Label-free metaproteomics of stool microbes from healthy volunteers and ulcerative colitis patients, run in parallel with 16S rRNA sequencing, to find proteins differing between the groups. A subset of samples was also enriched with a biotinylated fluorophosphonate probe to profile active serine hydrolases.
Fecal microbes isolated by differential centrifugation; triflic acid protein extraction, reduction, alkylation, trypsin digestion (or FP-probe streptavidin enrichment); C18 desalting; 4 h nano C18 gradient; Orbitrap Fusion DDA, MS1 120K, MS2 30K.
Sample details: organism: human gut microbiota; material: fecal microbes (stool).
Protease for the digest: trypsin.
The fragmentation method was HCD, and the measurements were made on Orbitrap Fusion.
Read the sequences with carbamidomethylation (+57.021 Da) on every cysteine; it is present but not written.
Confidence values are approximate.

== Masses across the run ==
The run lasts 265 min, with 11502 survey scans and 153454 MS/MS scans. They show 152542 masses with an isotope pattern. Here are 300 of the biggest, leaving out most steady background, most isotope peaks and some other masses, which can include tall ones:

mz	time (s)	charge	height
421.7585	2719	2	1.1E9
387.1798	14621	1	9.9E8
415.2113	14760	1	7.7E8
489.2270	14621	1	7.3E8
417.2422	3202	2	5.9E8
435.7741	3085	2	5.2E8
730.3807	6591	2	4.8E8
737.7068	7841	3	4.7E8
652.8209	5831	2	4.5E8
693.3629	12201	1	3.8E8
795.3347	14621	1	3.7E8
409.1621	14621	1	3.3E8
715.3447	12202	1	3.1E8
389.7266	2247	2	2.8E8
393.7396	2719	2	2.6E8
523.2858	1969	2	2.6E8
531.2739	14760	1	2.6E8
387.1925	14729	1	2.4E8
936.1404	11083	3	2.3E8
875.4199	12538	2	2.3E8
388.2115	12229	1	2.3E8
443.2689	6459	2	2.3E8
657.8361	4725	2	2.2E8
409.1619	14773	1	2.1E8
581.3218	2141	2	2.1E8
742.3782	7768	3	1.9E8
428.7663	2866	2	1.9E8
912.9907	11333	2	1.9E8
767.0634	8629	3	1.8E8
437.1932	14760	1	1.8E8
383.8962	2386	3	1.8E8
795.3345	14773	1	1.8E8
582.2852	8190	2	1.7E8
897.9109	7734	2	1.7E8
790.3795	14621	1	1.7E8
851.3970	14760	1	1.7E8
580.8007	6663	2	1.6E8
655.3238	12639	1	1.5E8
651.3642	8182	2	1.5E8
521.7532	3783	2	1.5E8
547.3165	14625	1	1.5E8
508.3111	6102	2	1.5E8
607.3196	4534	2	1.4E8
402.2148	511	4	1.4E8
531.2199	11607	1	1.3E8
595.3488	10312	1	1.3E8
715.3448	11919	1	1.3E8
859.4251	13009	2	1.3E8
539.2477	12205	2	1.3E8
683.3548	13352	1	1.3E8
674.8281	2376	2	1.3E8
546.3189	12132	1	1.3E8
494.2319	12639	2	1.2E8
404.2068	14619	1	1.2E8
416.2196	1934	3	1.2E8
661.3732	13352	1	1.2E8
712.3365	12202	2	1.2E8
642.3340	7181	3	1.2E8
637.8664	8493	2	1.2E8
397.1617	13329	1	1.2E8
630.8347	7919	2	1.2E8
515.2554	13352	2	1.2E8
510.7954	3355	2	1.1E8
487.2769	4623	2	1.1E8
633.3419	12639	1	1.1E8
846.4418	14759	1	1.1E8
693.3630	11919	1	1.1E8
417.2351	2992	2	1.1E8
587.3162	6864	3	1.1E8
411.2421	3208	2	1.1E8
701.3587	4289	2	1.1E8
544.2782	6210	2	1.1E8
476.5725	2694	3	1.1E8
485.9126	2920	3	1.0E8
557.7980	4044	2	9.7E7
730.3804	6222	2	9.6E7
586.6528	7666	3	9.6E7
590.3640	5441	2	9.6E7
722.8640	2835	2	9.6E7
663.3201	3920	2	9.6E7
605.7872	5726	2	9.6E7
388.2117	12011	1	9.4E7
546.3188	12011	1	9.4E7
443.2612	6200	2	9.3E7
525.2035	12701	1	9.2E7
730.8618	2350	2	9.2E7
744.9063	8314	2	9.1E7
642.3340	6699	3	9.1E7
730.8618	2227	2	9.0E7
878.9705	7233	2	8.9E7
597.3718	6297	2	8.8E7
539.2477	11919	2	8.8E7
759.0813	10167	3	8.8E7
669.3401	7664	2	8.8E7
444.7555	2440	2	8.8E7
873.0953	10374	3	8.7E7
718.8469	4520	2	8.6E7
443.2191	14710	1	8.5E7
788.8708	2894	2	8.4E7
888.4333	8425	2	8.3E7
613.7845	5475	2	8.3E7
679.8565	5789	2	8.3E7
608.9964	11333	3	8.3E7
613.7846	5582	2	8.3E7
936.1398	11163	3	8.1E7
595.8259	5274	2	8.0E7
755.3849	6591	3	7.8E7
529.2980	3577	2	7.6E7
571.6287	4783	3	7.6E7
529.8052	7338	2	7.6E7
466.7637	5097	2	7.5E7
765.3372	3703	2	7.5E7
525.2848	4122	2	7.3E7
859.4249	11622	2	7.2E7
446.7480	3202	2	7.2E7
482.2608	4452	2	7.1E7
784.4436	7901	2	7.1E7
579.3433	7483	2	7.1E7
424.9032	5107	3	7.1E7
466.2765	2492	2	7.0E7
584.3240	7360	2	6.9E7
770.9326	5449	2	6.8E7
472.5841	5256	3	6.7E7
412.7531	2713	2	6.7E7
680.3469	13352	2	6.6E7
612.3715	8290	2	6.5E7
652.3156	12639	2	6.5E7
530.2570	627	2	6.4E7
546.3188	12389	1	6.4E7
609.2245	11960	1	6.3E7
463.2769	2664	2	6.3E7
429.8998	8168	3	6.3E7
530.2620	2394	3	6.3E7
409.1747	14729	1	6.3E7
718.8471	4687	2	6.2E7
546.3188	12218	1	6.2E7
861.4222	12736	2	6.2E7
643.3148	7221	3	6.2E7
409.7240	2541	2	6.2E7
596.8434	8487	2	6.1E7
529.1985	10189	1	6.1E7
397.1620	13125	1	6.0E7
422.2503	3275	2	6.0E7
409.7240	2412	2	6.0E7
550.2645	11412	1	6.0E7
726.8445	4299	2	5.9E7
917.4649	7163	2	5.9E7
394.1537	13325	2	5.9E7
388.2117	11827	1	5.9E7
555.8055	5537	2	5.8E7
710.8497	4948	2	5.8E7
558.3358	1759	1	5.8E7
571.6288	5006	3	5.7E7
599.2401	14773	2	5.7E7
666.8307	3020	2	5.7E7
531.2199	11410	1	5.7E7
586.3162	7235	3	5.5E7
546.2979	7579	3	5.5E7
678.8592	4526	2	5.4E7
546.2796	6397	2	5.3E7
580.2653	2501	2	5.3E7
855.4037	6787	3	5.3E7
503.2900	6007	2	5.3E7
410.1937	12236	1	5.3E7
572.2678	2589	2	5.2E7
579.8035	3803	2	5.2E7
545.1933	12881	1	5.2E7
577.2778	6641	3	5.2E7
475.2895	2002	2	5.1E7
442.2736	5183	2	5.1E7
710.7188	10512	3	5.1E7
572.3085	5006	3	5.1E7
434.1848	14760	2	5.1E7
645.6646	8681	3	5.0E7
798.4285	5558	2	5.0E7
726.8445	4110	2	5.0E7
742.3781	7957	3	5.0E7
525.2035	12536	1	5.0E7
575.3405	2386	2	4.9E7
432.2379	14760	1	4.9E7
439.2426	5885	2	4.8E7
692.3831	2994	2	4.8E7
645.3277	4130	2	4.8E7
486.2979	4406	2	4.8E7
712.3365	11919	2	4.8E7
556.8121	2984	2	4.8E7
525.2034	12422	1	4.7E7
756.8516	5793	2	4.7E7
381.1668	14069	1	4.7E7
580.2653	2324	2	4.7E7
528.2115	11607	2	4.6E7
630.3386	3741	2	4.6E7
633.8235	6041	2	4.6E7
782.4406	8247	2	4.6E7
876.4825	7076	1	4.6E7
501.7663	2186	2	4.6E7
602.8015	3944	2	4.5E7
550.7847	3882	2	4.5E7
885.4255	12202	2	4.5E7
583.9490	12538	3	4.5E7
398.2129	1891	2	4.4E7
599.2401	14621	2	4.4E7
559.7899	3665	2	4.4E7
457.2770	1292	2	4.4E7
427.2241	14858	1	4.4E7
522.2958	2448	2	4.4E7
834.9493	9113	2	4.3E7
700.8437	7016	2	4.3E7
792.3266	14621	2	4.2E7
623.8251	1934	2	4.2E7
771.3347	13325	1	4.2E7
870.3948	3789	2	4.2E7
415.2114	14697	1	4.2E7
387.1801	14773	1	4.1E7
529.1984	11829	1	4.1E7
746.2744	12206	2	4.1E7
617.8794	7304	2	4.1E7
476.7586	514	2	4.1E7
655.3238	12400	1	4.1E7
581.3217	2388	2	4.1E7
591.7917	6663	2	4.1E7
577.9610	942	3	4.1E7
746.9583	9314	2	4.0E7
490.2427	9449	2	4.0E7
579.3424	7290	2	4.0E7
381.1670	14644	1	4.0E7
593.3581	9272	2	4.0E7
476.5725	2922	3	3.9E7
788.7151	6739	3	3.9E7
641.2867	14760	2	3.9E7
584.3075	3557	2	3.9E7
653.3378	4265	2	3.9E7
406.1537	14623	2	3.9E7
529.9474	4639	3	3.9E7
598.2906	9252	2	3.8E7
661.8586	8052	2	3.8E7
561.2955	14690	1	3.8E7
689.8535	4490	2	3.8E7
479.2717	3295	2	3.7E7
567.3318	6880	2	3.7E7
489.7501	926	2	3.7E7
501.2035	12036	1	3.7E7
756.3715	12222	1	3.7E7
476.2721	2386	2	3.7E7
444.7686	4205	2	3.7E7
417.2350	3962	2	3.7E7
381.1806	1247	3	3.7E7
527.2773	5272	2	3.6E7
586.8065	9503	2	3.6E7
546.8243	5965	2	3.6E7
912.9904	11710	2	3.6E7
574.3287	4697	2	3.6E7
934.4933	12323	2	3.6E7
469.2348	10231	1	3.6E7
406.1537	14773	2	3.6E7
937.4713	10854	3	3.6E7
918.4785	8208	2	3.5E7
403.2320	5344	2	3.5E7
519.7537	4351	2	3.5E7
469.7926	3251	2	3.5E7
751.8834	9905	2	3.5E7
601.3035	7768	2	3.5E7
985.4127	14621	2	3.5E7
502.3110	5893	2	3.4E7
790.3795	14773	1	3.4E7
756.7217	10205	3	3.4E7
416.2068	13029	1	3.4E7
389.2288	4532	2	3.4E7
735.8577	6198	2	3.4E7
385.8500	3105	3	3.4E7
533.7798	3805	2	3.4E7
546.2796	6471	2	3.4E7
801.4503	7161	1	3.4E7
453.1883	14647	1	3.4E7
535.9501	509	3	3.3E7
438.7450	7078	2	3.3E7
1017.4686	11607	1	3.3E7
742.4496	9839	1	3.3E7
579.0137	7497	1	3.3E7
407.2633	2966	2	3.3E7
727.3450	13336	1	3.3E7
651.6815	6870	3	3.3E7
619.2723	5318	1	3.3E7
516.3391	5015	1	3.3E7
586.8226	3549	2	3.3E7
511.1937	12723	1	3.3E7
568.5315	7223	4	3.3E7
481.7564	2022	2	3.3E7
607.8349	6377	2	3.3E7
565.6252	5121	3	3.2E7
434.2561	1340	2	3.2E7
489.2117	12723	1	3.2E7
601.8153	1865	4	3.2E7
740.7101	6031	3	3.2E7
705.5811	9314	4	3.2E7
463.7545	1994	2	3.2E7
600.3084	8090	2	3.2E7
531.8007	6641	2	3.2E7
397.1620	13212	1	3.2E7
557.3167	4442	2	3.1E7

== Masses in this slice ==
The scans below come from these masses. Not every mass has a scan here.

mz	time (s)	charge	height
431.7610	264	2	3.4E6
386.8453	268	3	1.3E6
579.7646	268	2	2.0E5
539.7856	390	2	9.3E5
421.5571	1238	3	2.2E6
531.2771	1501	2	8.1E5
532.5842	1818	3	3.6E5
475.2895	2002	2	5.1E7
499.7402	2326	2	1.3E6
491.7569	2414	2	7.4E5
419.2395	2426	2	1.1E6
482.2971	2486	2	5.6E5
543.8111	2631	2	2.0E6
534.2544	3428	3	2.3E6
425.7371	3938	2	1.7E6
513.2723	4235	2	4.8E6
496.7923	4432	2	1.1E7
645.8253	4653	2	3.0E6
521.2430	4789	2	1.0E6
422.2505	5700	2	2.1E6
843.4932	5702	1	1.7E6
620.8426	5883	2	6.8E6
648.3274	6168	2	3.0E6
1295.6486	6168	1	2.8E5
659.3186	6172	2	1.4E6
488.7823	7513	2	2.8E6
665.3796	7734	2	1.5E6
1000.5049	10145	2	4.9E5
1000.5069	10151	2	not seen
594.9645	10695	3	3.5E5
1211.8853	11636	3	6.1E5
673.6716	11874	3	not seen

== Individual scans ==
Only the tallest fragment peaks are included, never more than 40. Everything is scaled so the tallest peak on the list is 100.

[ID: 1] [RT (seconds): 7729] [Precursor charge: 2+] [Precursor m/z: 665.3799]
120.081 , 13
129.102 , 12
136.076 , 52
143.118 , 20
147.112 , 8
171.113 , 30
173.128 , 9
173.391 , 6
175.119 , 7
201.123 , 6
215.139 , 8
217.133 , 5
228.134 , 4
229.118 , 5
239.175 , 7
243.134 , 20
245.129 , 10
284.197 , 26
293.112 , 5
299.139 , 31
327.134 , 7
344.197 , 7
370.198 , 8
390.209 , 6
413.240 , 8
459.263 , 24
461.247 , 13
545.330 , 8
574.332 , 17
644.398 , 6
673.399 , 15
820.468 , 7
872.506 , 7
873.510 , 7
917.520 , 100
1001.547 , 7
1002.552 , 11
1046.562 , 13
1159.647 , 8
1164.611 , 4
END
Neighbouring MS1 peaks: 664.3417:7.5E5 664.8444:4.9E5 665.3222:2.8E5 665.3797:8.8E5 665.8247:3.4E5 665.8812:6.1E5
Peak assignments:
* 175.119 = y1 +R
* 390.209 = y3 +TN
* 461.247 = y4 +A
* 574.332 = y5 +I
* 673.399 = y6 +V
* 820.468 = y7 +F
* 917.520 = y8 +P
* 459.263 = y8 2+
* 1046.562 = y9 +E
* 1159.647 = y10 +I
* 171.113 = b2 +AV
* 284.197 = b3 +I
* 413.240 = b4 +E
* 143.118 = a2
* 215.139 = internal IE-CO
* 217.133 = internal PF-CO
* 243.134 = internal IE
* 245.129 = internal PF
* 344.197 = internal PFV
* 120.081 = imm. F
Best hit: AVIEPFVIATNR [secure, 99%]

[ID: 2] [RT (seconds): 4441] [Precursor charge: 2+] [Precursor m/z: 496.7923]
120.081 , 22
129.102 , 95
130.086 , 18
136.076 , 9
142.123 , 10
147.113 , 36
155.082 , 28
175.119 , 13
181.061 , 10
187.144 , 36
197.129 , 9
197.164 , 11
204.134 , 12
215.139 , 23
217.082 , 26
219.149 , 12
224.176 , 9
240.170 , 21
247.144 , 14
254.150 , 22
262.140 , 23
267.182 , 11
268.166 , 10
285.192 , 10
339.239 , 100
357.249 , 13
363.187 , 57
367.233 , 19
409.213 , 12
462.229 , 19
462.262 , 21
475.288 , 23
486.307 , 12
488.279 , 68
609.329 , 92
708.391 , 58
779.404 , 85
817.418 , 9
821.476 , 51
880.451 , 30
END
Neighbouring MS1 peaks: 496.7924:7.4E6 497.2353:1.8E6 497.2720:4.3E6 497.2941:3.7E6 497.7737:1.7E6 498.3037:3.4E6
Peak assignments:
* 147.113 = y1 +K
* 262.140 = y2 +D
* 363.187 = y3 +T
* 609.329 = y5 +FV
* 708.391 = y6 +V
* 821.476 = y7 +L
* 285.192 = b2 +(carb)-KL
* 129.102 = y1-H2O
* 130.086 = y1-NH3
* 267.182 = b2-H2O
* 268.166 = b2-NH3
* 367.233 = b3-NH3
* 488.279 = prec-NH3 2+
* 217.082 = internal TD
* 219.149 = internal VF-CO
* 247.144 = internal VF
* 120.081 = imm. F
Best hit: (carb)-KLVFVTDK [probable, 90%]

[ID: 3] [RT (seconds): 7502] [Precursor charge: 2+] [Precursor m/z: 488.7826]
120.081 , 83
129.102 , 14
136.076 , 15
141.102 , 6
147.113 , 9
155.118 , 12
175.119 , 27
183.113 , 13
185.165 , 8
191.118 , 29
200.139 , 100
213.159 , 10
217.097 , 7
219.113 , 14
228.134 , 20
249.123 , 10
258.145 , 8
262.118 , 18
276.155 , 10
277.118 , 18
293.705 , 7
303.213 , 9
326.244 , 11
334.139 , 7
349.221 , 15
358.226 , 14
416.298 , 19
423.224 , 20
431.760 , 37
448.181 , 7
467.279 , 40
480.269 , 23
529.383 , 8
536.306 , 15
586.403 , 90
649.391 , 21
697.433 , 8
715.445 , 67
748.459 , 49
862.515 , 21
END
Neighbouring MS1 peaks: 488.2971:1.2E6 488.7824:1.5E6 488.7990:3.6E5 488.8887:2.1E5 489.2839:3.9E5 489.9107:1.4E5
Peak assignments:
* 175.119 = y1 +R
* 303.213 = y2 +K
* 416.298 = y3 +L
* 529.383 = y4 +L
* 586.403 = y5 +G
* 293.705 = y5 2+
* 715.445 = y6 +E
* 358.226 = y6 2+
* 862.515 = y7 +F
* 431.760 = y7 2+
* 262.118 = b2 +(carb)-AF
* 448.181 = b4 +EG
* 697.433 = y6-H2O
* 349.221 = y6-H2O 2+
* 480.269 = prec-NH3 2+
* 249.123 = internal FE-CO
* 277.118 = internal FE
* 334.139 = internal FEG
* 120.081 = imm. F
Best hit: (carb)-AFEGLLKR [probable, 85%]

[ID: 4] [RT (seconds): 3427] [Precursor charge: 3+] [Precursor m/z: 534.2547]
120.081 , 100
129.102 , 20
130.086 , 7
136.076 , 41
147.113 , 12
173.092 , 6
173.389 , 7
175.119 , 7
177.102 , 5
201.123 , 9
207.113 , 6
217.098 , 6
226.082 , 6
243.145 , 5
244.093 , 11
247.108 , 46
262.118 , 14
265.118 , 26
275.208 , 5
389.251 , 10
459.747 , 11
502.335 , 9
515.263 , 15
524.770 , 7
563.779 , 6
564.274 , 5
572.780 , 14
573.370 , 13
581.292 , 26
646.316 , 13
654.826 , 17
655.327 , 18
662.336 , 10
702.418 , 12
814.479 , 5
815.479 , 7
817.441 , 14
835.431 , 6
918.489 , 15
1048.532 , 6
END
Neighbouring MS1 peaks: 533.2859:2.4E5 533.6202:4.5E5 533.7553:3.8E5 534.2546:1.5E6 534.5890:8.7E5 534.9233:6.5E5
Peak assignments:
* 147.113 = y1 +K
* 275.208 = y2 +K
* 389.251 = y3 +N
* 502.335 = y4 +L
* 573.370 = y5 +A
* 702.418 = y6 +E
* 817.441 = y7 +D
* 918.489 = y8 +T
* 459.747 = y8 2+
* 581.292 = y10 2+ +NE
* 654.826 = y11 2+ +F
* 129.102 = y1-H2O
* 130.086 = y1-NH3
* 515.263 = y9-H2O 2+
* 572.780 = y10-NH3 2+
* 646.316 = y11-NH3 2+
* 265.118 = a2
* 226.082 = internal NE-H2O
* 243.145 = internal NK
* 244.093 = internal NE
* 262.118 = internal FN
* 120.081 = imm. F
* 136.076 = imm. Y
* 655.327 = y11 2+ isotope
Best hit: EYFNETDEALNKK [secure, 99%]

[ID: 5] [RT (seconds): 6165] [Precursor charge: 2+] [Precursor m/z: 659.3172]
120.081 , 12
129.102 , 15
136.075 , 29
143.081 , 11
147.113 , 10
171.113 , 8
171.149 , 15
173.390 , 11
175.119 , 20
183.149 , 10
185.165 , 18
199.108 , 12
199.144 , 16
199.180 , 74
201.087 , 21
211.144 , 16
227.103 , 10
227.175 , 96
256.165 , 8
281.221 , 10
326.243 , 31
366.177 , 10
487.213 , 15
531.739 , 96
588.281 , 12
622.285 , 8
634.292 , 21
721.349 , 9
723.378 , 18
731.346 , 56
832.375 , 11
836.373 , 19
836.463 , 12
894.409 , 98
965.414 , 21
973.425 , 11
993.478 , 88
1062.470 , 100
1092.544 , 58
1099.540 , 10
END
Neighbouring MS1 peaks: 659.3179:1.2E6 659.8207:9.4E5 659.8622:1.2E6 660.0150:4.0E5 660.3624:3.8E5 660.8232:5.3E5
Peak assignments: none
Best hit: no reliable match

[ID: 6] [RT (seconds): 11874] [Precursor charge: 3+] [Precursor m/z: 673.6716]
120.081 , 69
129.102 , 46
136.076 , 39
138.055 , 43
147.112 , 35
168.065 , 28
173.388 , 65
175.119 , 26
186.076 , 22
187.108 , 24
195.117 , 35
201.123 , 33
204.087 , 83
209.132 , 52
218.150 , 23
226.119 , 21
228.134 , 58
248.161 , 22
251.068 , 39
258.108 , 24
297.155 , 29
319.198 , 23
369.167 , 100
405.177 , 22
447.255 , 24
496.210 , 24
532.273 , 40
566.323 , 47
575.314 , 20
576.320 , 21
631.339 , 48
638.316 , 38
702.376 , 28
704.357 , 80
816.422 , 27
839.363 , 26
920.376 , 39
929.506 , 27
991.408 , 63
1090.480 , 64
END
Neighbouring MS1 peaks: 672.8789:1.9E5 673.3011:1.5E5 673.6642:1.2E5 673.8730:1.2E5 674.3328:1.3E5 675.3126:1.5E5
Peak assignments:
* 147.112 = y1 +K
* 218.150 = y2 +A
* 319.198 = y3 +T
* 447.255 = y5 +GA
* 575.314 = y6 +Q
* 704.357 = y7 +E
* 258.108 = b3 +AAD
* 405.177 = b4 +F
* 129.102 = y1-H2O
* 201.123 = y2-NH3
* 187.108 = y4-NH3 2+
* 120.081 = imm. F
Best hit: AADFVQGLIDDAVEQGATAK [probable, 90%]

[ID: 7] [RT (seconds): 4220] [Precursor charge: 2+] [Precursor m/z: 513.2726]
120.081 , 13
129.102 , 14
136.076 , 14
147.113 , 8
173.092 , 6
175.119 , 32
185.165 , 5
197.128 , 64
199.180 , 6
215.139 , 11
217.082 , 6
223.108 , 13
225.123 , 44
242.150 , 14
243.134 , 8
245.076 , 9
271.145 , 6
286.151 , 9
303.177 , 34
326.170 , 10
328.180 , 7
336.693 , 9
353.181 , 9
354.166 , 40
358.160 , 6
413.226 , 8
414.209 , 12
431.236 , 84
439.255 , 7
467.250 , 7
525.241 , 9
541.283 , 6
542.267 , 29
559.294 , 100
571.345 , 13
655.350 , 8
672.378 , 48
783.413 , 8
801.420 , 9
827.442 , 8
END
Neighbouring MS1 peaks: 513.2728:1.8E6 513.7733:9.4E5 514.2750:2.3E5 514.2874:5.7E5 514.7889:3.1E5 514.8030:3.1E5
Peak assignments:
* 175.119 = y1 +R
* 303.177 = y2 +Q
* 559.294 = y5 +AAN
* 672.378 = y6 +L
* 336.693 = y6 2+
* 801.420 = y7 +E
* 225.123 = b2 +(pyro)-QL
* 354.166 = b3 +E
* 467.250 = b4 +L
* 286.151 = y2-NH3
* 542.267 = y5-NH3
* 655.350 = y6-NH3
* 328.180 = y6-NH3 2+
* 783.413 = y7-H2O
* 197.128 = a2
* 326.170 = a3
* 439.255 = a4
* 215.139 = internal LE-CO
* 243.134 = internal LE
Best hit: (pyro)-QLELAANQR [favoured, 80%]

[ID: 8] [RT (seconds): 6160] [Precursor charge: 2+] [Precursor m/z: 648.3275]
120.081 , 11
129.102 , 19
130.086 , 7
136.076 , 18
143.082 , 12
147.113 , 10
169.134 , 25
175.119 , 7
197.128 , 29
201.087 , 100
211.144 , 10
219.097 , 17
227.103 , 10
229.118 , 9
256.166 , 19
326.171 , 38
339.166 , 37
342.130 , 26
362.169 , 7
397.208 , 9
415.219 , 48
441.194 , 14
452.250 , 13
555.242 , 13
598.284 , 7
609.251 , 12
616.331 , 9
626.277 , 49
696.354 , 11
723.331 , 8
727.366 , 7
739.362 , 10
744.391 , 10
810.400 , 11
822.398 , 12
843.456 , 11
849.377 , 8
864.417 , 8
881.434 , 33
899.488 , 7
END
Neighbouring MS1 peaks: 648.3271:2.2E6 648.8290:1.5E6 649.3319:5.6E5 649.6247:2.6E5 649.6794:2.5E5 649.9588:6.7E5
Peak assignments:
* 219.097 = y2 +EA
* 415.219 = y4 +PV
* 143.082 = b2 +AA
* 256.166 = b3 +L
* 696.354 = b7
* 810.400 = b8 +N
* 881.434 = b9 +A
* 201.087 = y2-H2O
* 397.208 = y4-H2O
* 864.417 = b9-NH3
* 326.171 = internal PVE
* 342.130 = internal PED
* 555.242 = internal PEDVN
* 626.277 = internal PEDVNA
Best hit: AALPEDVNAPVEA [secure, 99%]

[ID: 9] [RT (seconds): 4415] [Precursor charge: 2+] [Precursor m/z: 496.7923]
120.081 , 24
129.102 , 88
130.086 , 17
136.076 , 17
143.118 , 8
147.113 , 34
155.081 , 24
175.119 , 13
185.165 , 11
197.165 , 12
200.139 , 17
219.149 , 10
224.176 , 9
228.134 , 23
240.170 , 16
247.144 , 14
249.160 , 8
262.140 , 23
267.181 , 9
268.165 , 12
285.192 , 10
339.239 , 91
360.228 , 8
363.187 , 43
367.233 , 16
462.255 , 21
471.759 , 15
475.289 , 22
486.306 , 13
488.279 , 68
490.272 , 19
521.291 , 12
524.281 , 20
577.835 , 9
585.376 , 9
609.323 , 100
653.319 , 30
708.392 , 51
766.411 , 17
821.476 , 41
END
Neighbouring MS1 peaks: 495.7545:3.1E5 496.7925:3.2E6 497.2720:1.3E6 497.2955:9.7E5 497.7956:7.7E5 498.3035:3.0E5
Same precursor as scan 2 and at about the same time. Shared peaks include scan 2's b2, y1, y2, y3, y5, y6 and y7.
Peak assignments:
* 147.113 = y1 +K
* 262.140 = y2 +D
* 363.187 = y3 +T
* 462.255 = y4 +V
* 609.323 = y5 +F
* 708.392 = y6 +V
* 821.476 = y7 +L
* 285.192 = b2 +(carb)-KL
* 129.102 = y1-H2O
* 130.086 = y1-NH3
* 267.181 = b2-H2O
* 268.165 = b2-NH3
* 367.233 = b3-NH3
* 488.279 = prec-NH3 2+
* 219.149 = internal VF-CO
* 247.144 = internal VF
* 360.228 = internal LVF
* 120.081 = imm. F
Best hit: (carb)-KLVFVTDK [probable, 90%]

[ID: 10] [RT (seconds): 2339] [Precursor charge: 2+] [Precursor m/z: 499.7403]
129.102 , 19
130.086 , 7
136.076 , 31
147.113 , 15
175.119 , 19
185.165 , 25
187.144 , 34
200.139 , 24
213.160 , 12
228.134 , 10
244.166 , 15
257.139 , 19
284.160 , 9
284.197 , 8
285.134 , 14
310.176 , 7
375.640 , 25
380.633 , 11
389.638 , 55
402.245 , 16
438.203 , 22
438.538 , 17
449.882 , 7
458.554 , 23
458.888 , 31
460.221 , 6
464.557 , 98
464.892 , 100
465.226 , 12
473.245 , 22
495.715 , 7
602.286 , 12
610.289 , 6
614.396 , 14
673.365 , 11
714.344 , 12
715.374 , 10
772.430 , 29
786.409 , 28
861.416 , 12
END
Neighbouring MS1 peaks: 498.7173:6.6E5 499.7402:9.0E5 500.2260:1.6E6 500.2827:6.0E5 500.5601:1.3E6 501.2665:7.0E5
Peak assignments:
* 147.113 = y1 +K
* 310.176 = y2 +Y
* 714.344 = y5 +FEQ
* 861.416 = y6 +F
* 285.134 = b2 +HF
* 129.102 = y1-H2O
* 130.086 = y1-NH3
* 257.139 = a2
* 136.076 = imm. Y
Best hit: HFFEQYK [probable, 90%]

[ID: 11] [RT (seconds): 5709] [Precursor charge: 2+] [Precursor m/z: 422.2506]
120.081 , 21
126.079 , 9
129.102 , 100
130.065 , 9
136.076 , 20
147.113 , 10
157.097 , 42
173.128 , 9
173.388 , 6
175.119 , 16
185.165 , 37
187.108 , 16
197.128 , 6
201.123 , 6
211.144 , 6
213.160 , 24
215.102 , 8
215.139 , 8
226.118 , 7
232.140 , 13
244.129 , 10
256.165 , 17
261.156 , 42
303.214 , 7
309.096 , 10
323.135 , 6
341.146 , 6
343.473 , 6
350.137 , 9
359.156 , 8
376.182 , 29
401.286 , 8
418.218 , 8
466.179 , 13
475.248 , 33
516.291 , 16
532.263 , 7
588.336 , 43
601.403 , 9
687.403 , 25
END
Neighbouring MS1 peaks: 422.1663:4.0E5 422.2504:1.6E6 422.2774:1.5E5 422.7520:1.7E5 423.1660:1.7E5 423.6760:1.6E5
Peak assignments:
* 147.113 = y1 +K
* 261.156 = y2 +N
* 376.182 = y3 +D
* 475.248 = y4 +V
* 588.336 = y5 +I
* 687.403 = y6 +V
* 157.097 = b2 +GV
* 256.165 = b3 +V
* 244.129 = y2-NH3
* 359.156 = y3-NH3
* 129.102 = a2
* 185.165 = internal VI-CO
* 187.108 = internal VD-CO
* 213.160 = internal VI
* 215.102 = internal VD
Best hit: GVVIVDNK [secure, 99%]

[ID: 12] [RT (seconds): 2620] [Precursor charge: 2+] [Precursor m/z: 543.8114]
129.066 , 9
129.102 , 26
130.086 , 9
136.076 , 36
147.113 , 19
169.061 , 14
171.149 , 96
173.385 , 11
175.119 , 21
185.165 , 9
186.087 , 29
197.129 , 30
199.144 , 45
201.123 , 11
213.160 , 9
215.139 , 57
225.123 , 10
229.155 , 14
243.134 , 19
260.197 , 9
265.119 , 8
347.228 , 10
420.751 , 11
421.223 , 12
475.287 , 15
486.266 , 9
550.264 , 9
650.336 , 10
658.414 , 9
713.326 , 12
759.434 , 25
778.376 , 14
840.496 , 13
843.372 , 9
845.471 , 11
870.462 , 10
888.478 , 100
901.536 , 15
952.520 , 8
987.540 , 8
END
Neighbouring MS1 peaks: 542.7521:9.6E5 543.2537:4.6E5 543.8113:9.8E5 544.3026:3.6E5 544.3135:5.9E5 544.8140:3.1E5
Peak assignments:
* 147.113 = y1 +K
* 260.197 = y2 +L
* 347.228 = y3 +S
* 475.287 = y4 +Q
* 759.434 = y7 +GNI
* 888.478 = y8 +E
* 987.540 = y9 +V
* 199.144 = b2 +VV
* 129.102 = y1-H2O
* 130.086 = y1-NH3
* 870.462 = y8-H2O
* 171.149 = a2
* 201.123 = internal SL
Best hit: VVEGNIQSLK [secure, 99%]

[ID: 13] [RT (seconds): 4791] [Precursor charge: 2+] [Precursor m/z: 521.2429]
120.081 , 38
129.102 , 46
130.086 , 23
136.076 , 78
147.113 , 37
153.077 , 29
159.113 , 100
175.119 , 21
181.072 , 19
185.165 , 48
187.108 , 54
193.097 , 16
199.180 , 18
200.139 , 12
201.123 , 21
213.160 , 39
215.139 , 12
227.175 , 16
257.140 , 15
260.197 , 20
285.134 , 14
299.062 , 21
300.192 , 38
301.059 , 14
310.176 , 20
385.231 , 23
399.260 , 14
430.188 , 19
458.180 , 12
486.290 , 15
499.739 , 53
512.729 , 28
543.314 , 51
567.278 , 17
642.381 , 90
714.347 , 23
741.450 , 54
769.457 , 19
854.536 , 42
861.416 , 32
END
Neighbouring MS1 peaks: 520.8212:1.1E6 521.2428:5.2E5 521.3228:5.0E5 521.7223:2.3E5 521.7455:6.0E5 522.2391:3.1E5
Relative to scan 10, the neutral mass is about 43.01 Da heavier. Shared peaks include scan 10's y1, y2, y5 and y6.
Peak assignments:
* 147.113 = y1 +K
* 310.176 = y2 +Y
* 567.278 = y4 +EQ
* 714.347 = y5 +F
* 861.416 = y6 +F
* 181.072 = b1 +(carb)-H
* 129.102 = y1-H2O
* 130.086 = y1-NH3
* 153.077 = a1
* 512.729 = prec-NH3 2+
* 120.081 = imm. F
* 136.076 = imm. Y
Best hit: (carb)-HFFEQYK [probable, 90%]

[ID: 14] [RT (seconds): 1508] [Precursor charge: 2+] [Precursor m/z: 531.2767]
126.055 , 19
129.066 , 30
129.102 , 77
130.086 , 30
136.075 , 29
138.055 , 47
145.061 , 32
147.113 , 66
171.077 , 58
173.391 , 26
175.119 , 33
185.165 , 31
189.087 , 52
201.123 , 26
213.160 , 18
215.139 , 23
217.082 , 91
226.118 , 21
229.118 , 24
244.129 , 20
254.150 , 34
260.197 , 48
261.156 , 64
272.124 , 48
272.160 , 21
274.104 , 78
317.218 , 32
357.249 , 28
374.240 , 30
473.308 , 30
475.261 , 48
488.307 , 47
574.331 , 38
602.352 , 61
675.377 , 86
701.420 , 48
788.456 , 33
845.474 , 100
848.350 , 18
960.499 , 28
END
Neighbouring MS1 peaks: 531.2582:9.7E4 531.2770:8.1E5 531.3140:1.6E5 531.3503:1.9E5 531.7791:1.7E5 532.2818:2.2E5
Peak assignments:
* 147.113 = y1 +K
* 261.156 = y2 +N
* 374.240 = y3 +I
* 473.308 = y4 +V
* 602.352 = y5 +E
* 701.420 = y6 +V
* 788.456 = y7 +S
* 845.474 = y8 +G
* 960.499 = y9 +D
* 217.082 = b2 +TD
* 274.104 = b3 +G
* 129.102 = y1-H2O
* 130.086 = y1-NH3
* 244.129 = y2-NH3
* 189.087 = a2
* 145.061 = internal GS
* 185.165 = internal VI-CO
* 201.123 = internal VE-CO
* 213.160 = internal VI
* 229.118 = internal VE
Best hit: TDGSVEVINK [secure, 99%]

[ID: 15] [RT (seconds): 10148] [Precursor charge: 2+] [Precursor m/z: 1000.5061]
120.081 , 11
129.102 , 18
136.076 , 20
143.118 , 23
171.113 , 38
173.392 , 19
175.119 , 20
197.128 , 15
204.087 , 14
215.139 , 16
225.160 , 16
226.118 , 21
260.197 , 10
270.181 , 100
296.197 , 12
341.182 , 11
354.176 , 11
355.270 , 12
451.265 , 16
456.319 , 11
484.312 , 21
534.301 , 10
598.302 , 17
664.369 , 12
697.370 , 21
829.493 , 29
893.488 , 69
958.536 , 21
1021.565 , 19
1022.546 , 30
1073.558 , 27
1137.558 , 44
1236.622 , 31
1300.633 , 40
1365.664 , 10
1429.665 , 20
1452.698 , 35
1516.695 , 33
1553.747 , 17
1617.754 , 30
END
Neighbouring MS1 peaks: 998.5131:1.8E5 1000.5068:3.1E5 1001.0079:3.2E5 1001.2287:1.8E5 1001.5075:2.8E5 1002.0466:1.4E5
Peak assignments:
* 175.119 = y1 +R
* 451.265 = y3 +YL
* 598.302 = y4 +M(ox)
* 697.370 = y5 +V
* 893.488 = y7 +PV
* 1137.558 = y9 +DE
* 1300.633 = y10 +Y
* 1429.665 = y11 +E
* 1516.695 = y12 +S
* 1617.754 = y13 +T
* 171.113 = b2 +GI
* 270.181 = b3 +V
* 484.312 = b5 +LT
* 534.301 = y4-CH4SO
* 829.493 = y7-CH4SO
* 958.536 = y8-CH4SO
* 1073.558 = y9-CH4SO
* 1236.622 = y10-CH4SO
* 1365.664 = y11-CH4SO
* 1452.698 = y12-CH4SO
* 1553.747 = y13-CH4SO
* 143.118 = a2
* 456.319 = a5
* 197.128 = internal PV
* 215.139 = internal LT
* 296.197 = internal PVV
* 136.076 = imm. Y
Best hit: GIVLTSEYDEPVVM(ox)YLR [secure, 99%]

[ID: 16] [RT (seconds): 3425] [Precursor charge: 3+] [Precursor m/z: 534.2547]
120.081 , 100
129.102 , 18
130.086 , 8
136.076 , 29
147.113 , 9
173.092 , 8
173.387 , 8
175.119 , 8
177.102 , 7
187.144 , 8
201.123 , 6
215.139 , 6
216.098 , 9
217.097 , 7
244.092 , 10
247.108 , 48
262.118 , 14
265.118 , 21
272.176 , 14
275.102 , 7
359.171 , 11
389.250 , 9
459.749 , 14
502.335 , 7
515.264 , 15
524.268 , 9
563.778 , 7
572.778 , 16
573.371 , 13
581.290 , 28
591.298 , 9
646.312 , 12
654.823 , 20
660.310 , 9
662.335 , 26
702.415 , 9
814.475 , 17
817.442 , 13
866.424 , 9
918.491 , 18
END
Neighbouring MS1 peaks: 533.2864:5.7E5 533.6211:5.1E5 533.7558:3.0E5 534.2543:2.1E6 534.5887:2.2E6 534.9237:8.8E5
Same precursor as scan 4 and at about the same time. Recurring here: scan 4's y4, y5, y6, y7, y8, y8 2+, y10 2+ and y11 2+.
Peak assignments:
* 147.113 = y1 +K
* 389.250 = y3 +NK
* 502.335 = y4 +L
* 573.371 = y5 +A
* 702.415 = y6 +E
* 817.442 = y7 +D
* 918.491 = y8 +T
* 459.749 = y8 2+
* 524.268 = y9 2+ +E
* 581.290 = y10 2+ +N
* 654.823 = y11 2+ +F
* 129.102 = y1-H2O
* 130.086 = y1-NH3
* 515.264 = y9-H2O 2+
* 572.778 = y10-NH3 2+
* 646.312 = y11-NH3 2+
* 275.102 = b2-H2O
* 265.118 = a2
* 216.098 = internal NE-CO
* 244.092 = internal NE
* 262.118 = internal FN
* 120.081 = imm. F
* 136.076 = imm. Y
Best hit: EYFNETDEALNKK [secure, 99%]

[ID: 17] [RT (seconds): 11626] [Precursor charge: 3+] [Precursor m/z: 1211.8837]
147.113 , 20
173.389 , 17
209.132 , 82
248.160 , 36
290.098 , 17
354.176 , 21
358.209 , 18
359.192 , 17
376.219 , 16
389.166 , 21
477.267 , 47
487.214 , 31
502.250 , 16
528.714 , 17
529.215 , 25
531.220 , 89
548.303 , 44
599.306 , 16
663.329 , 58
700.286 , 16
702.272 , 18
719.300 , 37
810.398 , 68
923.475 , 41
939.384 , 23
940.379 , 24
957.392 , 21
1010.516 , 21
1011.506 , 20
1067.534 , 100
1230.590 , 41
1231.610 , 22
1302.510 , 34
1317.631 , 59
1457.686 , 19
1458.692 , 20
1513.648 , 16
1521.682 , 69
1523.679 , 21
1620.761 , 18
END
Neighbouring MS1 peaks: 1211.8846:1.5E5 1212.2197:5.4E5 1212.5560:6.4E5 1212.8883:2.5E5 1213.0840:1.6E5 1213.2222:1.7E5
Peak assignments:
* 147.113 = y1 +K
* 248.160 = y2 +T
* 376.219 = y3 +Q
* 477.267 = y4 +T
* 548.303 = y5 +A
* 663.329 = y6 +D
* 810.398 = y7 +F
* 923.475 = y8 +L
* 1010.516 = y9 +S
* 1067.534 = y10 +G
* 1230.590 = y11 +Y
* 1317.631 = y12 +S
* 1521.682 = y14 +GM(ox)
* 1620.761 = y15 +V
* 487.214 = b5
* 957.392 = b9
* 1302.510 = b12 +TED
* 358.209 = y3-H2O
* 359.192 = y3-NH3
* 1457.686 = y14-CH4SO
* 719.300 = b7-H2O
* 939.384 = b9-H2O
* 290.098 = internal SSD
* 389.166 = internal VSSD
* 599.306 = internal PIVSSD
* 940.379 = b9-H2O isotope
* 1458.692 = y14-CH4SO isotope
Best hit: AATNESYGYTEDPIVSSDIVGM(ox)SYGSLFDATQTK [secure, 99%]

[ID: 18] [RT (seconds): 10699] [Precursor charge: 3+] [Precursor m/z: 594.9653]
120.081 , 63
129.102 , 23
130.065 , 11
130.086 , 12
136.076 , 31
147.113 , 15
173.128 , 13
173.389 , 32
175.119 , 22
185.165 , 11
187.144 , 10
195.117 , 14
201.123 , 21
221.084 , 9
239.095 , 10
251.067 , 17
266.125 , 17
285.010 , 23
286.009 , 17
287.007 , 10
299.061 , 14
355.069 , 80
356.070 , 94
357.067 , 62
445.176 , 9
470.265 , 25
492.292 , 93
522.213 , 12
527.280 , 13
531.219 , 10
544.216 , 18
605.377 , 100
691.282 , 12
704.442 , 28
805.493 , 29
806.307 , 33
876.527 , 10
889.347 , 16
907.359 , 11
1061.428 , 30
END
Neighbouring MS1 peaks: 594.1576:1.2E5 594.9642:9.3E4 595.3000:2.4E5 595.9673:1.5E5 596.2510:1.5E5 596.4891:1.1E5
Peak assignments:
* 175.119 = y1 +R
* 492.292 = y4 +GFL
* 605.377 = y5 +L
* 704.442 = y6 +V
* 805.493 = y7 +T
* 876.527 = y8 +A
* 266.125 = b2 +HQ
* 544.216 = b4 +YD
* 691.282 = b5 +F
* 806.307 = b6 +D
* 907.359 = b7 +T
* 889.347 = b7-H2O
* 445.176 = b7-H2O 2+
* 1061.428 = b9-H2O
* 531.219 = b9-H2O 2+
* 173.128 = internal TV-CO
* 201.123 = internal TV
* 120.081 = imm. F
* 136.076 = imm. Y
Best hit: HQYDFDTATVLGFLR [secure, 99%]

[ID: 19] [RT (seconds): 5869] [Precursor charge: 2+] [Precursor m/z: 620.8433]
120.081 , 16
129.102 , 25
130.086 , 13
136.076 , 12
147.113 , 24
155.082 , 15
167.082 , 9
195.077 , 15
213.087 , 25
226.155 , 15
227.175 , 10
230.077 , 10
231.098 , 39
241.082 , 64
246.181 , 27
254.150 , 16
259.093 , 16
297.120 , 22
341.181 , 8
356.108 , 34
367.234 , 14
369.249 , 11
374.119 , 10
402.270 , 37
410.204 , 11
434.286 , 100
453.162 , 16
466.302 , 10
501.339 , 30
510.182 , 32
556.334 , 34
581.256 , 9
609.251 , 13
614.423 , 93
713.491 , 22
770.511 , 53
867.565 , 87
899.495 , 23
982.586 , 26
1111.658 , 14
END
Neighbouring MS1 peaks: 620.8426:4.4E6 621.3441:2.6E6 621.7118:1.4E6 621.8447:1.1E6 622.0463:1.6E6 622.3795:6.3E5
Peak assignments:
* 147.113 = y1 +K
* 246.181 = y2 +V
* 402.270 = y4 +GV
* 501.339 = y5 +V
* 614.423 = y6 +L
* 713.491 = y7 +V
* 770.511 = y8 +G
* 867.565 = y9 +P
* 434.286 = y9 2+
* 982.586 = y10 +D
* 259.093 = b2 +EE
* 374.119 = b3 +D
* 129.102 = y1-H2O
* 130.086 = y1-NH3
* 241.082 = b2-H2O
* 356.108 = b3-H2O
* 453.162 = b4-H2O
* 510.182 = b5-H2O
* 609.251 = b6-H2O
* 231.098 = a2
* 155.082 = internal PG
* 213.087 = internal DP
* 254.150 = internal PGV
* 367.234 = internal PGVL
* 369.249 = internal GVLV
* 466.302 = internal PGVLV
Best hit: EEDPGVLVGVVK [secure, 99%]

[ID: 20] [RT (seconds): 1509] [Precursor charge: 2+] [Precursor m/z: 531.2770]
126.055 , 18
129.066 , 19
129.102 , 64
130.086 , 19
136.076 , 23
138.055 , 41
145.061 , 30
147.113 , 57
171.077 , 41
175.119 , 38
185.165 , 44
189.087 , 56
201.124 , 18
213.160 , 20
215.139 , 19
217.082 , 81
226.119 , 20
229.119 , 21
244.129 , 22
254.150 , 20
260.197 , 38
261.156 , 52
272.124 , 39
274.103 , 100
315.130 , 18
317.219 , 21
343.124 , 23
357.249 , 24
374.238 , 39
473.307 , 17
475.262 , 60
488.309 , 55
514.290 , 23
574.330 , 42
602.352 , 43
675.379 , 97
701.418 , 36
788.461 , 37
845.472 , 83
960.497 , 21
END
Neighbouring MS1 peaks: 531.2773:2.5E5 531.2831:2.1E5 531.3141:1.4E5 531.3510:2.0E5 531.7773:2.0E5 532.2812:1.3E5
Same precursor as scan 14 and at about the same time. Shared peaks include scan 14's y2, y3, y4, y5, y6, y7, y8 and y9.
Peak assignments:
* 147.113 = y1 +K
* 261.156 = y2 +N
* 374.238 = y3 +I
* 473.307 = y4 +V
* 602.352 = y5 +E
* 701.418 = y6 +V
* 788.461 = y7 +S
* 845.472 = y8 +G
* 960.497 = y9 +D
* 217.082 = b2 +TD
* 274.103 = b3 +G
* 129.102 = y1-H2O
* 130.086 = y1-NH3
* 244.129 = y2-NH3
* 343.124 = b4-H2O
* 189.087 = a2
* 145.061 = internal GS
* 185.165 = internal VI-CO
* 201.124 = internal VE-CO
* 213.160 = internal VI
* 229.119 = internal VE
Best hit: TDGSVEVINK [secure, 99%]

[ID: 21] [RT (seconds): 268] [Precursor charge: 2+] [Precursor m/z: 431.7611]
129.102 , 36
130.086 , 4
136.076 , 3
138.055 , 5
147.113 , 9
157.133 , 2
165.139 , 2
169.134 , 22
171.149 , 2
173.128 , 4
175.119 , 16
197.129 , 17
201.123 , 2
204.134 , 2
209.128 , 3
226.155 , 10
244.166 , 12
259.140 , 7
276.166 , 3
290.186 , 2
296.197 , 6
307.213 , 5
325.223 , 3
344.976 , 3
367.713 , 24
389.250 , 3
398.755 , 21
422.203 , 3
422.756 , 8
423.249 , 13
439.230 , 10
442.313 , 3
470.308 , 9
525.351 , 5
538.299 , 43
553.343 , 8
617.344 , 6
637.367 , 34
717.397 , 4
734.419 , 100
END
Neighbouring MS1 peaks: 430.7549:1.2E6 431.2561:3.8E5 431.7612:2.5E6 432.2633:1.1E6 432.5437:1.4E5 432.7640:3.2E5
Peak assignments:
* 175.119 = y1 +R
* 276.166 = y2 +T
* 439.230 = y3 +Y
* 538.299 = y4 +V
* 637.367 = y5 +V
* 734.419 = y6 +P
* 367.713 = y6 2+
* 226.155 = b2 +KP
* 325.223 = b3 +V
* 259.140 = y2-NH3
* 422.203 = y3-NH3
* 717.397 = y6-NH3
* 209.128 = b2-NH3
* 307.213 = b3-H2O
* 204.134 = b4-NH3 2+
* 422.756 = prec-H2O 2+
* 423.249 = prec-NH3 2+
* 169.134 = internal PV-CO
* 197.129 = internal PV
* 296.197 = internal PVV
* 136.076 = imm. Y
Best hit: KPVVYTR [secure, 99%]

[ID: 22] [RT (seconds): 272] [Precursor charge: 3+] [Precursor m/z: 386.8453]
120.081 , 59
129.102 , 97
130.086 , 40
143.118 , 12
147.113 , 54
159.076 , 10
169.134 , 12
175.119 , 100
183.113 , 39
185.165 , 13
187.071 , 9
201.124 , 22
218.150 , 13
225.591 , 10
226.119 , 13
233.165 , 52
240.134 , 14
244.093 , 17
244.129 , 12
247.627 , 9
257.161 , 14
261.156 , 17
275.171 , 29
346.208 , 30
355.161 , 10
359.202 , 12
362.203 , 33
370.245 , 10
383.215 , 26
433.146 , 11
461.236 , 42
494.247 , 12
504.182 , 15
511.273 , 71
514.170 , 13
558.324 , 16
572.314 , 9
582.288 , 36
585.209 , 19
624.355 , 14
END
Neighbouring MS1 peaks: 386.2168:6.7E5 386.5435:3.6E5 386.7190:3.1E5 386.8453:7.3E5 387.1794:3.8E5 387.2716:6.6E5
Peak assignments:
* 147.113 = y1 +K
* 218.150 = y2 +A
* 275.171 = y3 +G
* 346.208 = y4 +A
* 461.236 = y5 +D
* 514.170 = b4
* 585.209 = b5 +A
* 129.102 = y1-H2O
* 130.086 = y1-NH3
* 201.124 = y2-NH3
* 257.161 = y3-H2O
* 244.093 = internal DAG
Best hit: M(ox)NHDAIDAGAK [secure, 99%]

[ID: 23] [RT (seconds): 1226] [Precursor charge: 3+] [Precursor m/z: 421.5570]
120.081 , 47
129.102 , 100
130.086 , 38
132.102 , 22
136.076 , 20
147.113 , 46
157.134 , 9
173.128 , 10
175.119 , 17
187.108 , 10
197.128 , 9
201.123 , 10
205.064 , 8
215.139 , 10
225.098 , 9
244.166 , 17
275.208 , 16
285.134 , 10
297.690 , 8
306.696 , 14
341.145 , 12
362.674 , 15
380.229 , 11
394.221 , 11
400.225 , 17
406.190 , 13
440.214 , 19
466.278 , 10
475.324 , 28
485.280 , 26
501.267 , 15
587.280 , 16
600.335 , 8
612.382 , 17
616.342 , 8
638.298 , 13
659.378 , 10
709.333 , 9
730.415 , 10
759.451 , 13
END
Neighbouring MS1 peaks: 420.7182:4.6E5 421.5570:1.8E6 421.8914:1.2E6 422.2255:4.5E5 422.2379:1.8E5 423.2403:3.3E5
Peak assignments:
* 147.113 = y1 +K
* 275.208 = y2 +K
* 475.324 = y4 +SL
* 612.382 = y5 +H
* 306.696 = y5 2+
* 759.451 = y6 +F
* 380.229 = y6 2+
* 205.064 = b2 +M(ox)G
* 129.102 = y1-H2O
* 130.086 = y1-NH3
* 297.690 = y5-H2O 2+
* 485.280 = y8-H2O 2+
* 341.145 = b4-CH4SO
* 440.214 = b5-CH4SO
* 587.280 = b6-CH4SO
* 400.225 = prec-CH4SO 3+
* 466.278 = internal HSLK
* 120.081 = imm. F
Best hit: M(ox)GAEVFHSLKK [secure, 99%]

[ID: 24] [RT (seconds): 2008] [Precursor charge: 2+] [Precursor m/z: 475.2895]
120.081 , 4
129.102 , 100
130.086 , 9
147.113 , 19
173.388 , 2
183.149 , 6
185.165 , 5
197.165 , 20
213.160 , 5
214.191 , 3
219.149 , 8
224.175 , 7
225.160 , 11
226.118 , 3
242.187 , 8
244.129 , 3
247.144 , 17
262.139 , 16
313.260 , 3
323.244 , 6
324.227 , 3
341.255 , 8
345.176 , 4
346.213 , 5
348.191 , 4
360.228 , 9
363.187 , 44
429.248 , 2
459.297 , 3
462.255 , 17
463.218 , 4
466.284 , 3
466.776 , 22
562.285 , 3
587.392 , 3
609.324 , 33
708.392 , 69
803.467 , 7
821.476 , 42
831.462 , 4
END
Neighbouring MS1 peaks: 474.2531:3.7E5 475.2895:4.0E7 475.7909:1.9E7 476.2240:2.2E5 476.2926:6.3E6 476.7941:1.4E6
Relative to scan 2, this peptide measures about 43.01 Da lighter. Shared peaks include that scan's y1, y2, y3, y5, y6 and y7. Shifted by that mass: that scan's b2 to 242.187.
Peak assignments:
* 147.113 = y1 +K
* 262.139 = y2 +D
* 363.187 = y3 +T
* 462.255 = y4 +V
* 609.324 = y5 +F
* 708.392 = y6 +V
* 821.476 = y7 +L
* 242.187 = b2 +KL
* 341.255 = b3 +V
* 587.392 = b5 +FV
* 803.467 = b7 +TD
* 129.102 = y1-H2O
* 130.086 = y1-NH3
* 244.129 = y2-H2O
* 345.176 = y3-H2O
* 224.175 = b2-H2O
* 225.160 = b2-NH3
* 323.244 = b3-H2O
* 324.227 = b3-NH3
* 214.191 = a2
* 313.260 = a3
* 466.284 = prec-H2O 2+
* 466.776 = prec-NH3 2+
* 185.165 = internal LV-CO
* 213.160 = internal LV
* 219.149 = internal VF-CO
* 247.144 = internal VF
* 346.213 = internal VFV
* 348.191 = internal FVT
* 360.228 = internal LVF
* 459.297 = internal LVFV
* 463.218 = internal FVTD
* 120.081 = imm. F
Best hit: KLVFVTDK [secure, 99%]

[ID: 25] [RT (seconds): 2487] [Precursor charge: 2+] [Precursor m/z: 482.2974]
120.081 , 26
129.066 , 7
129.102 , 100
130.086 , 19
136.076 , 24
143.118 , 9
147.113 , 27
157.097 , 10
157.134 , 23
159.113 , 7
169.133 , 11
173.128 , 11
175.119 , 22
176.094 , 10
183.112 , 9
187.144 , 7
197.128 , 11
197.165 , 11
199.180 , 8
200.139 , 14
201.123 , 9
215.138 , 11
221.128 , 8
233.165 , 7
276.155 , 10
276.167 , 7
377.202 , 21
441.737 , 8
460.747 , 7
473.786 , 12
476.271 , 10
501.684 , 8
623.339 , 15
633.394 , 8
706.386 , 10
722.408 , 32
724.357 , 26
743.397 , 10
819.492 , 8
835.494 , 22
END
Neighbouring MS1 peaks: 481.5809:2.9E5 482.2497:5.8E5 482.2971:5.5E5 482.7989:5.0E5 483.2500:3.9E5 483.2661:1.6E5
Peak assignments: none
Best hit: no reliable match

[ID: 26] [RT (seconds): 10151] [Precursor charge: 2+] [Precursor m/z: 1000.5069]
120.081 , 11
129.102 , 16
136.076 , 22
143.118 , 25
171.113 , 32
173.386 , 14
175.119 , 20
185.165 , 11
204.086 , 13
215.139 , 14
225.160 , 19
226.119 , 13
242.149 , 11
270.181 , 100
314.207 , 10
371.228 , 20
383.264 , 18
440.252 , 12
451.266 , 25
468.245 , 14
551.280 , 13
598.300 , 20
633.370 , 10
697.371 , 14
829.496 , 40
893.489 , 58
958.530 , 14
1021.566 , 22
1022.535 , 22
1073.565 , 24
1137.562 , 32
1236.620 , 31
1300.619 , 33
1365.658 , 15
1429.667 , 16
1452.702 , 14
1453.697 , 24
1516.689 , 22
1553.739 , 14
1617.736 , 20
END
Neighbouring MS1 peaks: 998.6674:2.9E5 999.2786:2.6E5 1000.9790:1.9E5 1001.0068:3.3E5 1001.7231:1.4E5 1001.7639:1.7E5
Same precursor as scan 15 and at about the same time. Recurring here: that scan's y4, y5, y7, y9, y10, y11, y12 and y13.
Peak assignments:
* 175.119 = y1 +R
* 451.266 = y3 +YL
* 598.300 = y4 +M(ox)
* 697.371 = y5 +V
* 893.489 = y7 +PV
* 1022.535 = y8 +E
* 1137.562 = y9 +D
* 1300.619 = y10 +Y
* 1429.667 = y11 +E
* 1516.689 = y12 +S
* 1617.736 = y13 +T
* 171.113 = b2 +GI
* 270.181 = b3 +V
* 383.264 = b4 +L
* 633.370 = y5-CH4SO
* 829.496 = y7-CH4SO
* 958.530 = y8-CH4SO
* 1073.565 = y9-CH4SO
* 1236.620 = y10-CH4SO
* 1452.702 = y12-CH4SO
* 1553.739 = y13-CH4SO
* 143.118 = a2
* 215.139 = internal LT
* 314.207 = internal VLT
* 136.076 = imm. Y
* 1453.697 = y12-CH4SO isotope
Best hit: GIVLTSEYDEPVVM(ox)YLR [secure, 99%]

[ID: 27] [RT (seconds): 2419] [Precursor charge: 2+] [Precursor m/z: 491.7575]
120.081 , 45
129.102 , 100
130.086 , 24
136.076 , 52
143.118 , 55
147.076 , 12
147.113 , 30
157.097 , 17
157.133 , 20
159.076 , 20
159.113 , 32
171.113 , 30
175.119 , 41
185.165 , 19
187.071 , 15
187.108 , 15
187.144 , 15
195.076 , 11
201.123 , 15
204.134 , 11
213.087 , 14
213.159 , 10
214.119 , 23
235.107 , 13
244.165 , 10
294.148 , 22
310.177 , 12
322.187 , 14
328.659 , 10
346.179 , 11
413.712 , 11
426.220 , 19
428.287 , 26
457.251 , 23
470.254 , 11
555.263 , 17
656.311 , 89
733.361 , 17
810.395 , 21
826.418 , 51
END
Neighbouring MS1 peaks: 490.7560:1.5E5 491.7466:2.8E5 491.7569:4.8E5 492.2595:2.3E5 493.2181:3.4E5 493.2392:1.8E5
Peak assignments:
* 175.119 = y1 +R
* 426.220 = y3 +NH
* 555.263 = y4 +E
* 656.311 = y5 +T
* 328.659 = y5 2+
* 826.418 = y7 +GI
* 413.712 = y7 2+
* 157.097 = b1 +(carb)-L
* 214.119 = b2 +G
* 129.102 = a1
Best hit: (carb)-LGITENHR [probable, 85%]

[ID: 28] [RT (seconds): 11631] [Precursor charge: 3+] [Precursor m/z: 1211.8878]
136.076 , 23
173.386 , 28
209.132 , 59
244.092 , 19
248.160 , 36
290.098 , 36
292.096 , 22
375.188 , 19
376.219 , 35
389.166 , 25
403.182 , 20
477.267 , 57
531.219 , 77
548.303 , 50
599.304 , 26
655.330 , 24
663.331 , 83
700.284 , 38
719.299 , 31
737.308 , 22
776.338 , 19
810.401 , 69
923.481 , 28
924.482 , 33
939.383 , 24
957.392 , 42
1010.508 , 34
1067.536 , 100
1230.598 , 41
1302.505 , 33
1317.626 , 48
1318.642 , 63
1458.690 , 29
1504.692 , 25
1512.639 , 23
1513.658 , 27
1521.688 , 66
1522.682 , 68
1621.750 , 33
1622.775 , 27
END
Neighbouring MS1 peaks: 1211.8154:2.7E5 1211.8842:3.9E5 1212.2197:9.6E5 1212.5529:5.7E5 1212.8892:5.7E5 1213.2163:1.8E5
The same precursor as scan 17 and at about the same time. Recurring here: that scan's y6, y7, y8, y9, y10, y11, y12 and y14.
Peak assignments:
* 248.160 = y2 +TK
* 376.219 = y3 +Q
* 477.267 = y4 +T
* 548.303 = y5 +A
* 663.331 = y6 +D
* 810.401 = y7 +F
* 923.481 = y8 +L
* 1010.508 = y9 +S
* 1067.536 = y10 +G
* 1230.598 = y11 +Y
* 1317.626 = y12 +S
* 1521.688 = y14 +GM(ox)
* 737.308 = b7
* 957.392 = b9 +GY
* 1302.505 = b12 +TED
* 1512.639 = b14 +PI
* 719.299 = b7-H2O
* 939.383 = b9-H2O
* 244.092 = internal NE
* 290.098 = internal SSD
* 292.096 = internal GM(ox)S
* 389.166 = internal VSSD
* 403.182 = internal SSDI
* 599.304 = internal PIVSSD
* 136.076 = imm. Y
* 1522.682 = y14 isotope
Best hit: AATNESYGYTEDPIVSSDIVGM(ox)SYGSLFDATQTK [probable, 90%]

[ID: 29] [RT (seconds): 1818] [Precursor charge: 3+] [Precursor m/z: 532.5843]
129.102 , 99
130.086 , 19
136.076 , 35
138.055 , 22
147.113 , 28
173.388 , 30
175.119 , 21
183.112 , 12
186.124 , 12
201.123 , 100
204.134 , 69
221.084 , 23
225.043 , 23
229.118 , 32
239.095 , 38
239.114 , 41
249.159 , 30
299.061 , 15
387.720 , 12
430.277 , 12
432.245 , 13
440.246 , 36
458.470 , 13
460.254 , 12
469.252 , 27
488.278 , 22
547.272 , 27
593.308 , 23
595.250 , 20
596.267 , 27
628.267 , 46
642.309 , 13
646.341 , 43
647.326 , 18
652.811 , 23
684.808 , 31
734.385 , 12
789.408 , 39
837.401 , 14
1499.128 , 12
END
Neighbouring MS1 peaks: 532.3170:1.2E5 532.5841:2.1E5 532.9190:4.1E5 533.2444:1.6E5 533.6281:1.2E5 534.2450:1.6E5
Peak assignments:
* 147.113 = y1 +K
* 204.134 = y2 +G
* 432.245 = y4 +ID
* 547.272 = y5 +N(deam)
* 646.341 = y6 +V
* 387.720 = y7 2+ +K
* 469.252 = y8 2+ +Y
* 239.114 = b2 +TH
* 129.102 = y1-H2O
* 130.086 = y1-NH3
* 186.124 = y2-H2O
* 595.250 = b6-CH4SO
* 136.076 = imm. Y
Best hit: THM(ox)GTDYKVN(deam)IDGK [secure, 99%]

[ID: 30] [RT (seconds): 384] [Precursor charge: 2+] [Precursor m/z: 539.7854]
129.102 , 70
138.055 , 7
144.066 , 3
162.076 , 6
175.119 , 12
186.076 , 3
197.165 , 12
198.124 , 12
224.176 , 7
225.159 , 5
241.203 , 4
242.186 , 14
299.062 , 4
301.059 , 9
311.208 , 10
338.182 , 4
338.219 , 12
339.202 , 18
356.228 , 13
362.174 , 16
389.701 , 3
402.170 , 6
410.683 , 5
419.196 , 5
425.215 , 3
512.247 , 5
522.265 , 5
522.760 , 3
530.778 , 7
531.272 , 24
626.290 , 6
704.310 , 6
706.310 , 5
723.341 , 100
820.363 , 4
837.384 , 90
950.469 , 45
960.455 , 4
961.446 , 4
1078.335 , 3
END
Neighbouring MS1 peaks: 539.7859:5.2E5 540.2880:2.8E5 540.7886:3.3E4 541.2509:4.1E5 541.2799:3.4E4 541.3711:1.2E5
Peak assignments:
* 175.119 = y1 +R
* 338.182 = y2 +Y
* 425.215 = y3 +S
* 512.247 = y4 +S
* 626.290 = y5 +N
* 723.341 = y6 +P
* 362.174 = y6 2+
* 837.384 = y7 +N
* 419.196 = y7 2+
* 950.469 = y8 +L
* 242.186 = b2 +KL
* 356.228 = b3 +N
* 706.310 = y6-NH3
* 820.363 = y7-NH3
* 410.683 = y7-NH3 2+
* 224.176 = b2-H2O
* 225.159 = b2-NH3
* 338.219 = b3-H2O
* 339.202 = b3-NH3
* 530.778 = prec-H2O 2+
* 531.272 = prec-NH3 2+
Best hit: KLNPNSSYR [secure, 99%]

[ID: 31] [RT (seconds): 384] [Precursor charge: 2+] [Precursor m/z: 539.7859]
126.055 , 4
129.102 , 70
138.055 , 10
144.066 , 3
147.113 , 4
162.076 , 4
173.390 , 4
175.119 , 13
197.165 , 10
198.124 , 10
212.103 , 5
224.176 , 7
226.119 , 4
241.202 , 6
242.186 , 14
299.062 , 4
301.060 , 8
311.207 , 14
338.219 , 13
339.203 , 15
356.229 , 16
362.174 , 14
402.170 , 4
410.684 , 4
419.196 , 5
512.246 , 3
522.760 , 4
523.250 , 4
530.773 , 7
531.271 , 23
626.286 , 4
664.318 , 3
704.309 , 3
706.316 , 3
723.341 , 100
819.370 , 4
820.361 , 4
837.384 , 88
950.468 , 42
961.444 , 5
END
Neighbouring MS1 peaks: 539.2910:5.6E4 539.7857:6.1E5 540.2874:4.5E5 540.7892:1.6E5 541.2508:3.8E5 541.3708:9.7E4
The same precursor as scan 30 and at about the same time. Shared peaks include scan 30's y1, y4, y5, y6, y6 2+, y7, y7 2+ and y8.
Peak assignments:
* 175.119 = y1 +R
* 512.246 = y4 +SSY
* 626.286 = y5 +N
* 723.341 = y6 +P
* 362.174 = y6 2+
* 837.384 = y7 +N
* 419.196 = y7 2+
* 950.468 = y8 +L
* 242.186 = b2 +KL
* 356.229 = b3 +N
* 706.316 = y6-NH3
* 819.370 = y7-H2O
* 820.361 = y7-NH3
* 410.684 = y7-NH3 2+
* 224.176 = b2-H2O
* 338.219 = b3-H2O
* 339.203 = b3-NH3
* 531.271 = prec-NH3 2+
* 212.103 = internal NP
Best hit: KLNPNSSYR [secure, 99%]

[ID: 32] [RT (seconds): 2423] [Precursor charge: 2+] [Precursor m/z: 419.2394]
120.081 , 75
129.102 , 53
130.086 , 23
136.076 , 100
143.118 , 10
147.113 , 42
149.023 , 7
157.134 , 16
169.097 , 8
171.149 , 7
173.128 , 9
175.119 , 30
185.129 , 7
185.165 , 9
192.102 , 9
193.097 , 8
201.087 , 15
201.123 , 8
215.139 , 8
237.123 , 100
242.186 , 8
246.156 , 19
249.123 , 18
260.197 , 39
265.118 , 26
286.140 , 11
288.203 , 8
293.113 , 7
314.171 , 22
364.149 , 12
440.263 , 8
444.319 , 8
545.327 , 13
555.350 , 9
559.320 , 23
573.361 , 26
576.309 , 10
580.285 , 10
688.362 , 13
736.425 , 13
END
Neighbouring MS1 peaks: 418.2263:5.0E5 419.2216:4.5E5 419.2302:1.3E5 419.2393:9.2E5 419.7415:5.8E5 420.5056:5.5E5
Peak assignments:
* 147.113 = y1 +K
* 260.197 = y2 +I
* 444.319 = y4 +AI
* 573.361 = y5 +E
* 736.425 = y6 +Y
* 265.118 = b2 +TY
* 129.102 = y1-H2O
* 130.086 = y1-NH3
* 242.186 = y2-H2O
* 555.350 = y5-H2O
* 237.123 = a2
* 157.134 = internal AI-CO
* 185.129 = internal AI
* 201.087 = internal EA
* 293.113 = internal YE
* 314.171 = internal EAI
* 364.149 = internal YEA
* 136.076 = imm. Y
Best hit: TYEAIIK [secure, 98%]

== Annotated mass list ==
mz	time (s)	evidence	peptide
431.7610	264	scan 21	KPVVYTR
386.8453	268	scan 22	M(ox)NHDAIDAGAK
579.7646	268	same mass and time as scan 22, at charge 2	M(ox)NHDAIDAGAK
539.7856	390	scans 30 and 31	KLNPNSSYR
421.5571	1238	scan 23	M(ox)GAEVFHSLKK
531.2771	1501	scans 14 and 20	TDGSVEVINK
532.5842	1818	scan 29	THM(ox)GTDYKVN(deam)IDGK
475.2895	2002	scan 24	KLVFVTDK
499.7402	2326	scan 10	HFFEQYK
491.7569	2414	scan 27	(carb)-LGITENHR
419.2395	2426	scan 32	TYEAIIK
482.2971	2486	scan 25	unknown
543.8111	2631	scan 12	VVEGNIQSLK
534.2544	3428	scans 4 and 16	EYFNETDEALNKK
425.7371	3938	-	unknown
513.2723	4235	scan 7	(pyro)-QLELAANQR (uncertain)
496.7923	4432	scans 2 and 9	(carb)-KLVFVTDK
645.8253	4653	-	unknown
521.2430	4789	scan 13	(carb)-HFFEQYK
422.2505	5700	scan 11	GVVIVDNK
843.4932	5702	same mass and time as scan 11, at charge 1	GVVIVDNK
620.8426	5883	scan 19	EEDPGVLVGVVK
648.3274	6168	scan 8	AALPEDVNAPVEA
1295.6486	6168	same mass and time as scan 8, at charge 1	AALPEDVNAPVEA
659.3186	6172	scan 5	unknown
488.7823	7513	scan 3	(carb)-AFEGLLKR
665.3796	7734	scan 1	AVIEPFVIATNR
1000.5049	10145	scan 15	GIVLTSEYDEPVVM(ox)YLR
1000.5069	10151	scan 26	GIVLTSEYDEPVVM(ox)YLR
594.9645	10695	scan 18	HQYDFDTATVLGFLR
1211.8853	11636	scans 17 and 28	AATNESYGYTEDPIVSSDIVGM(ox)SYGSLFDATQTK
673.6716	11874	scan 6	AADFVQGLIDDAVEQGATAK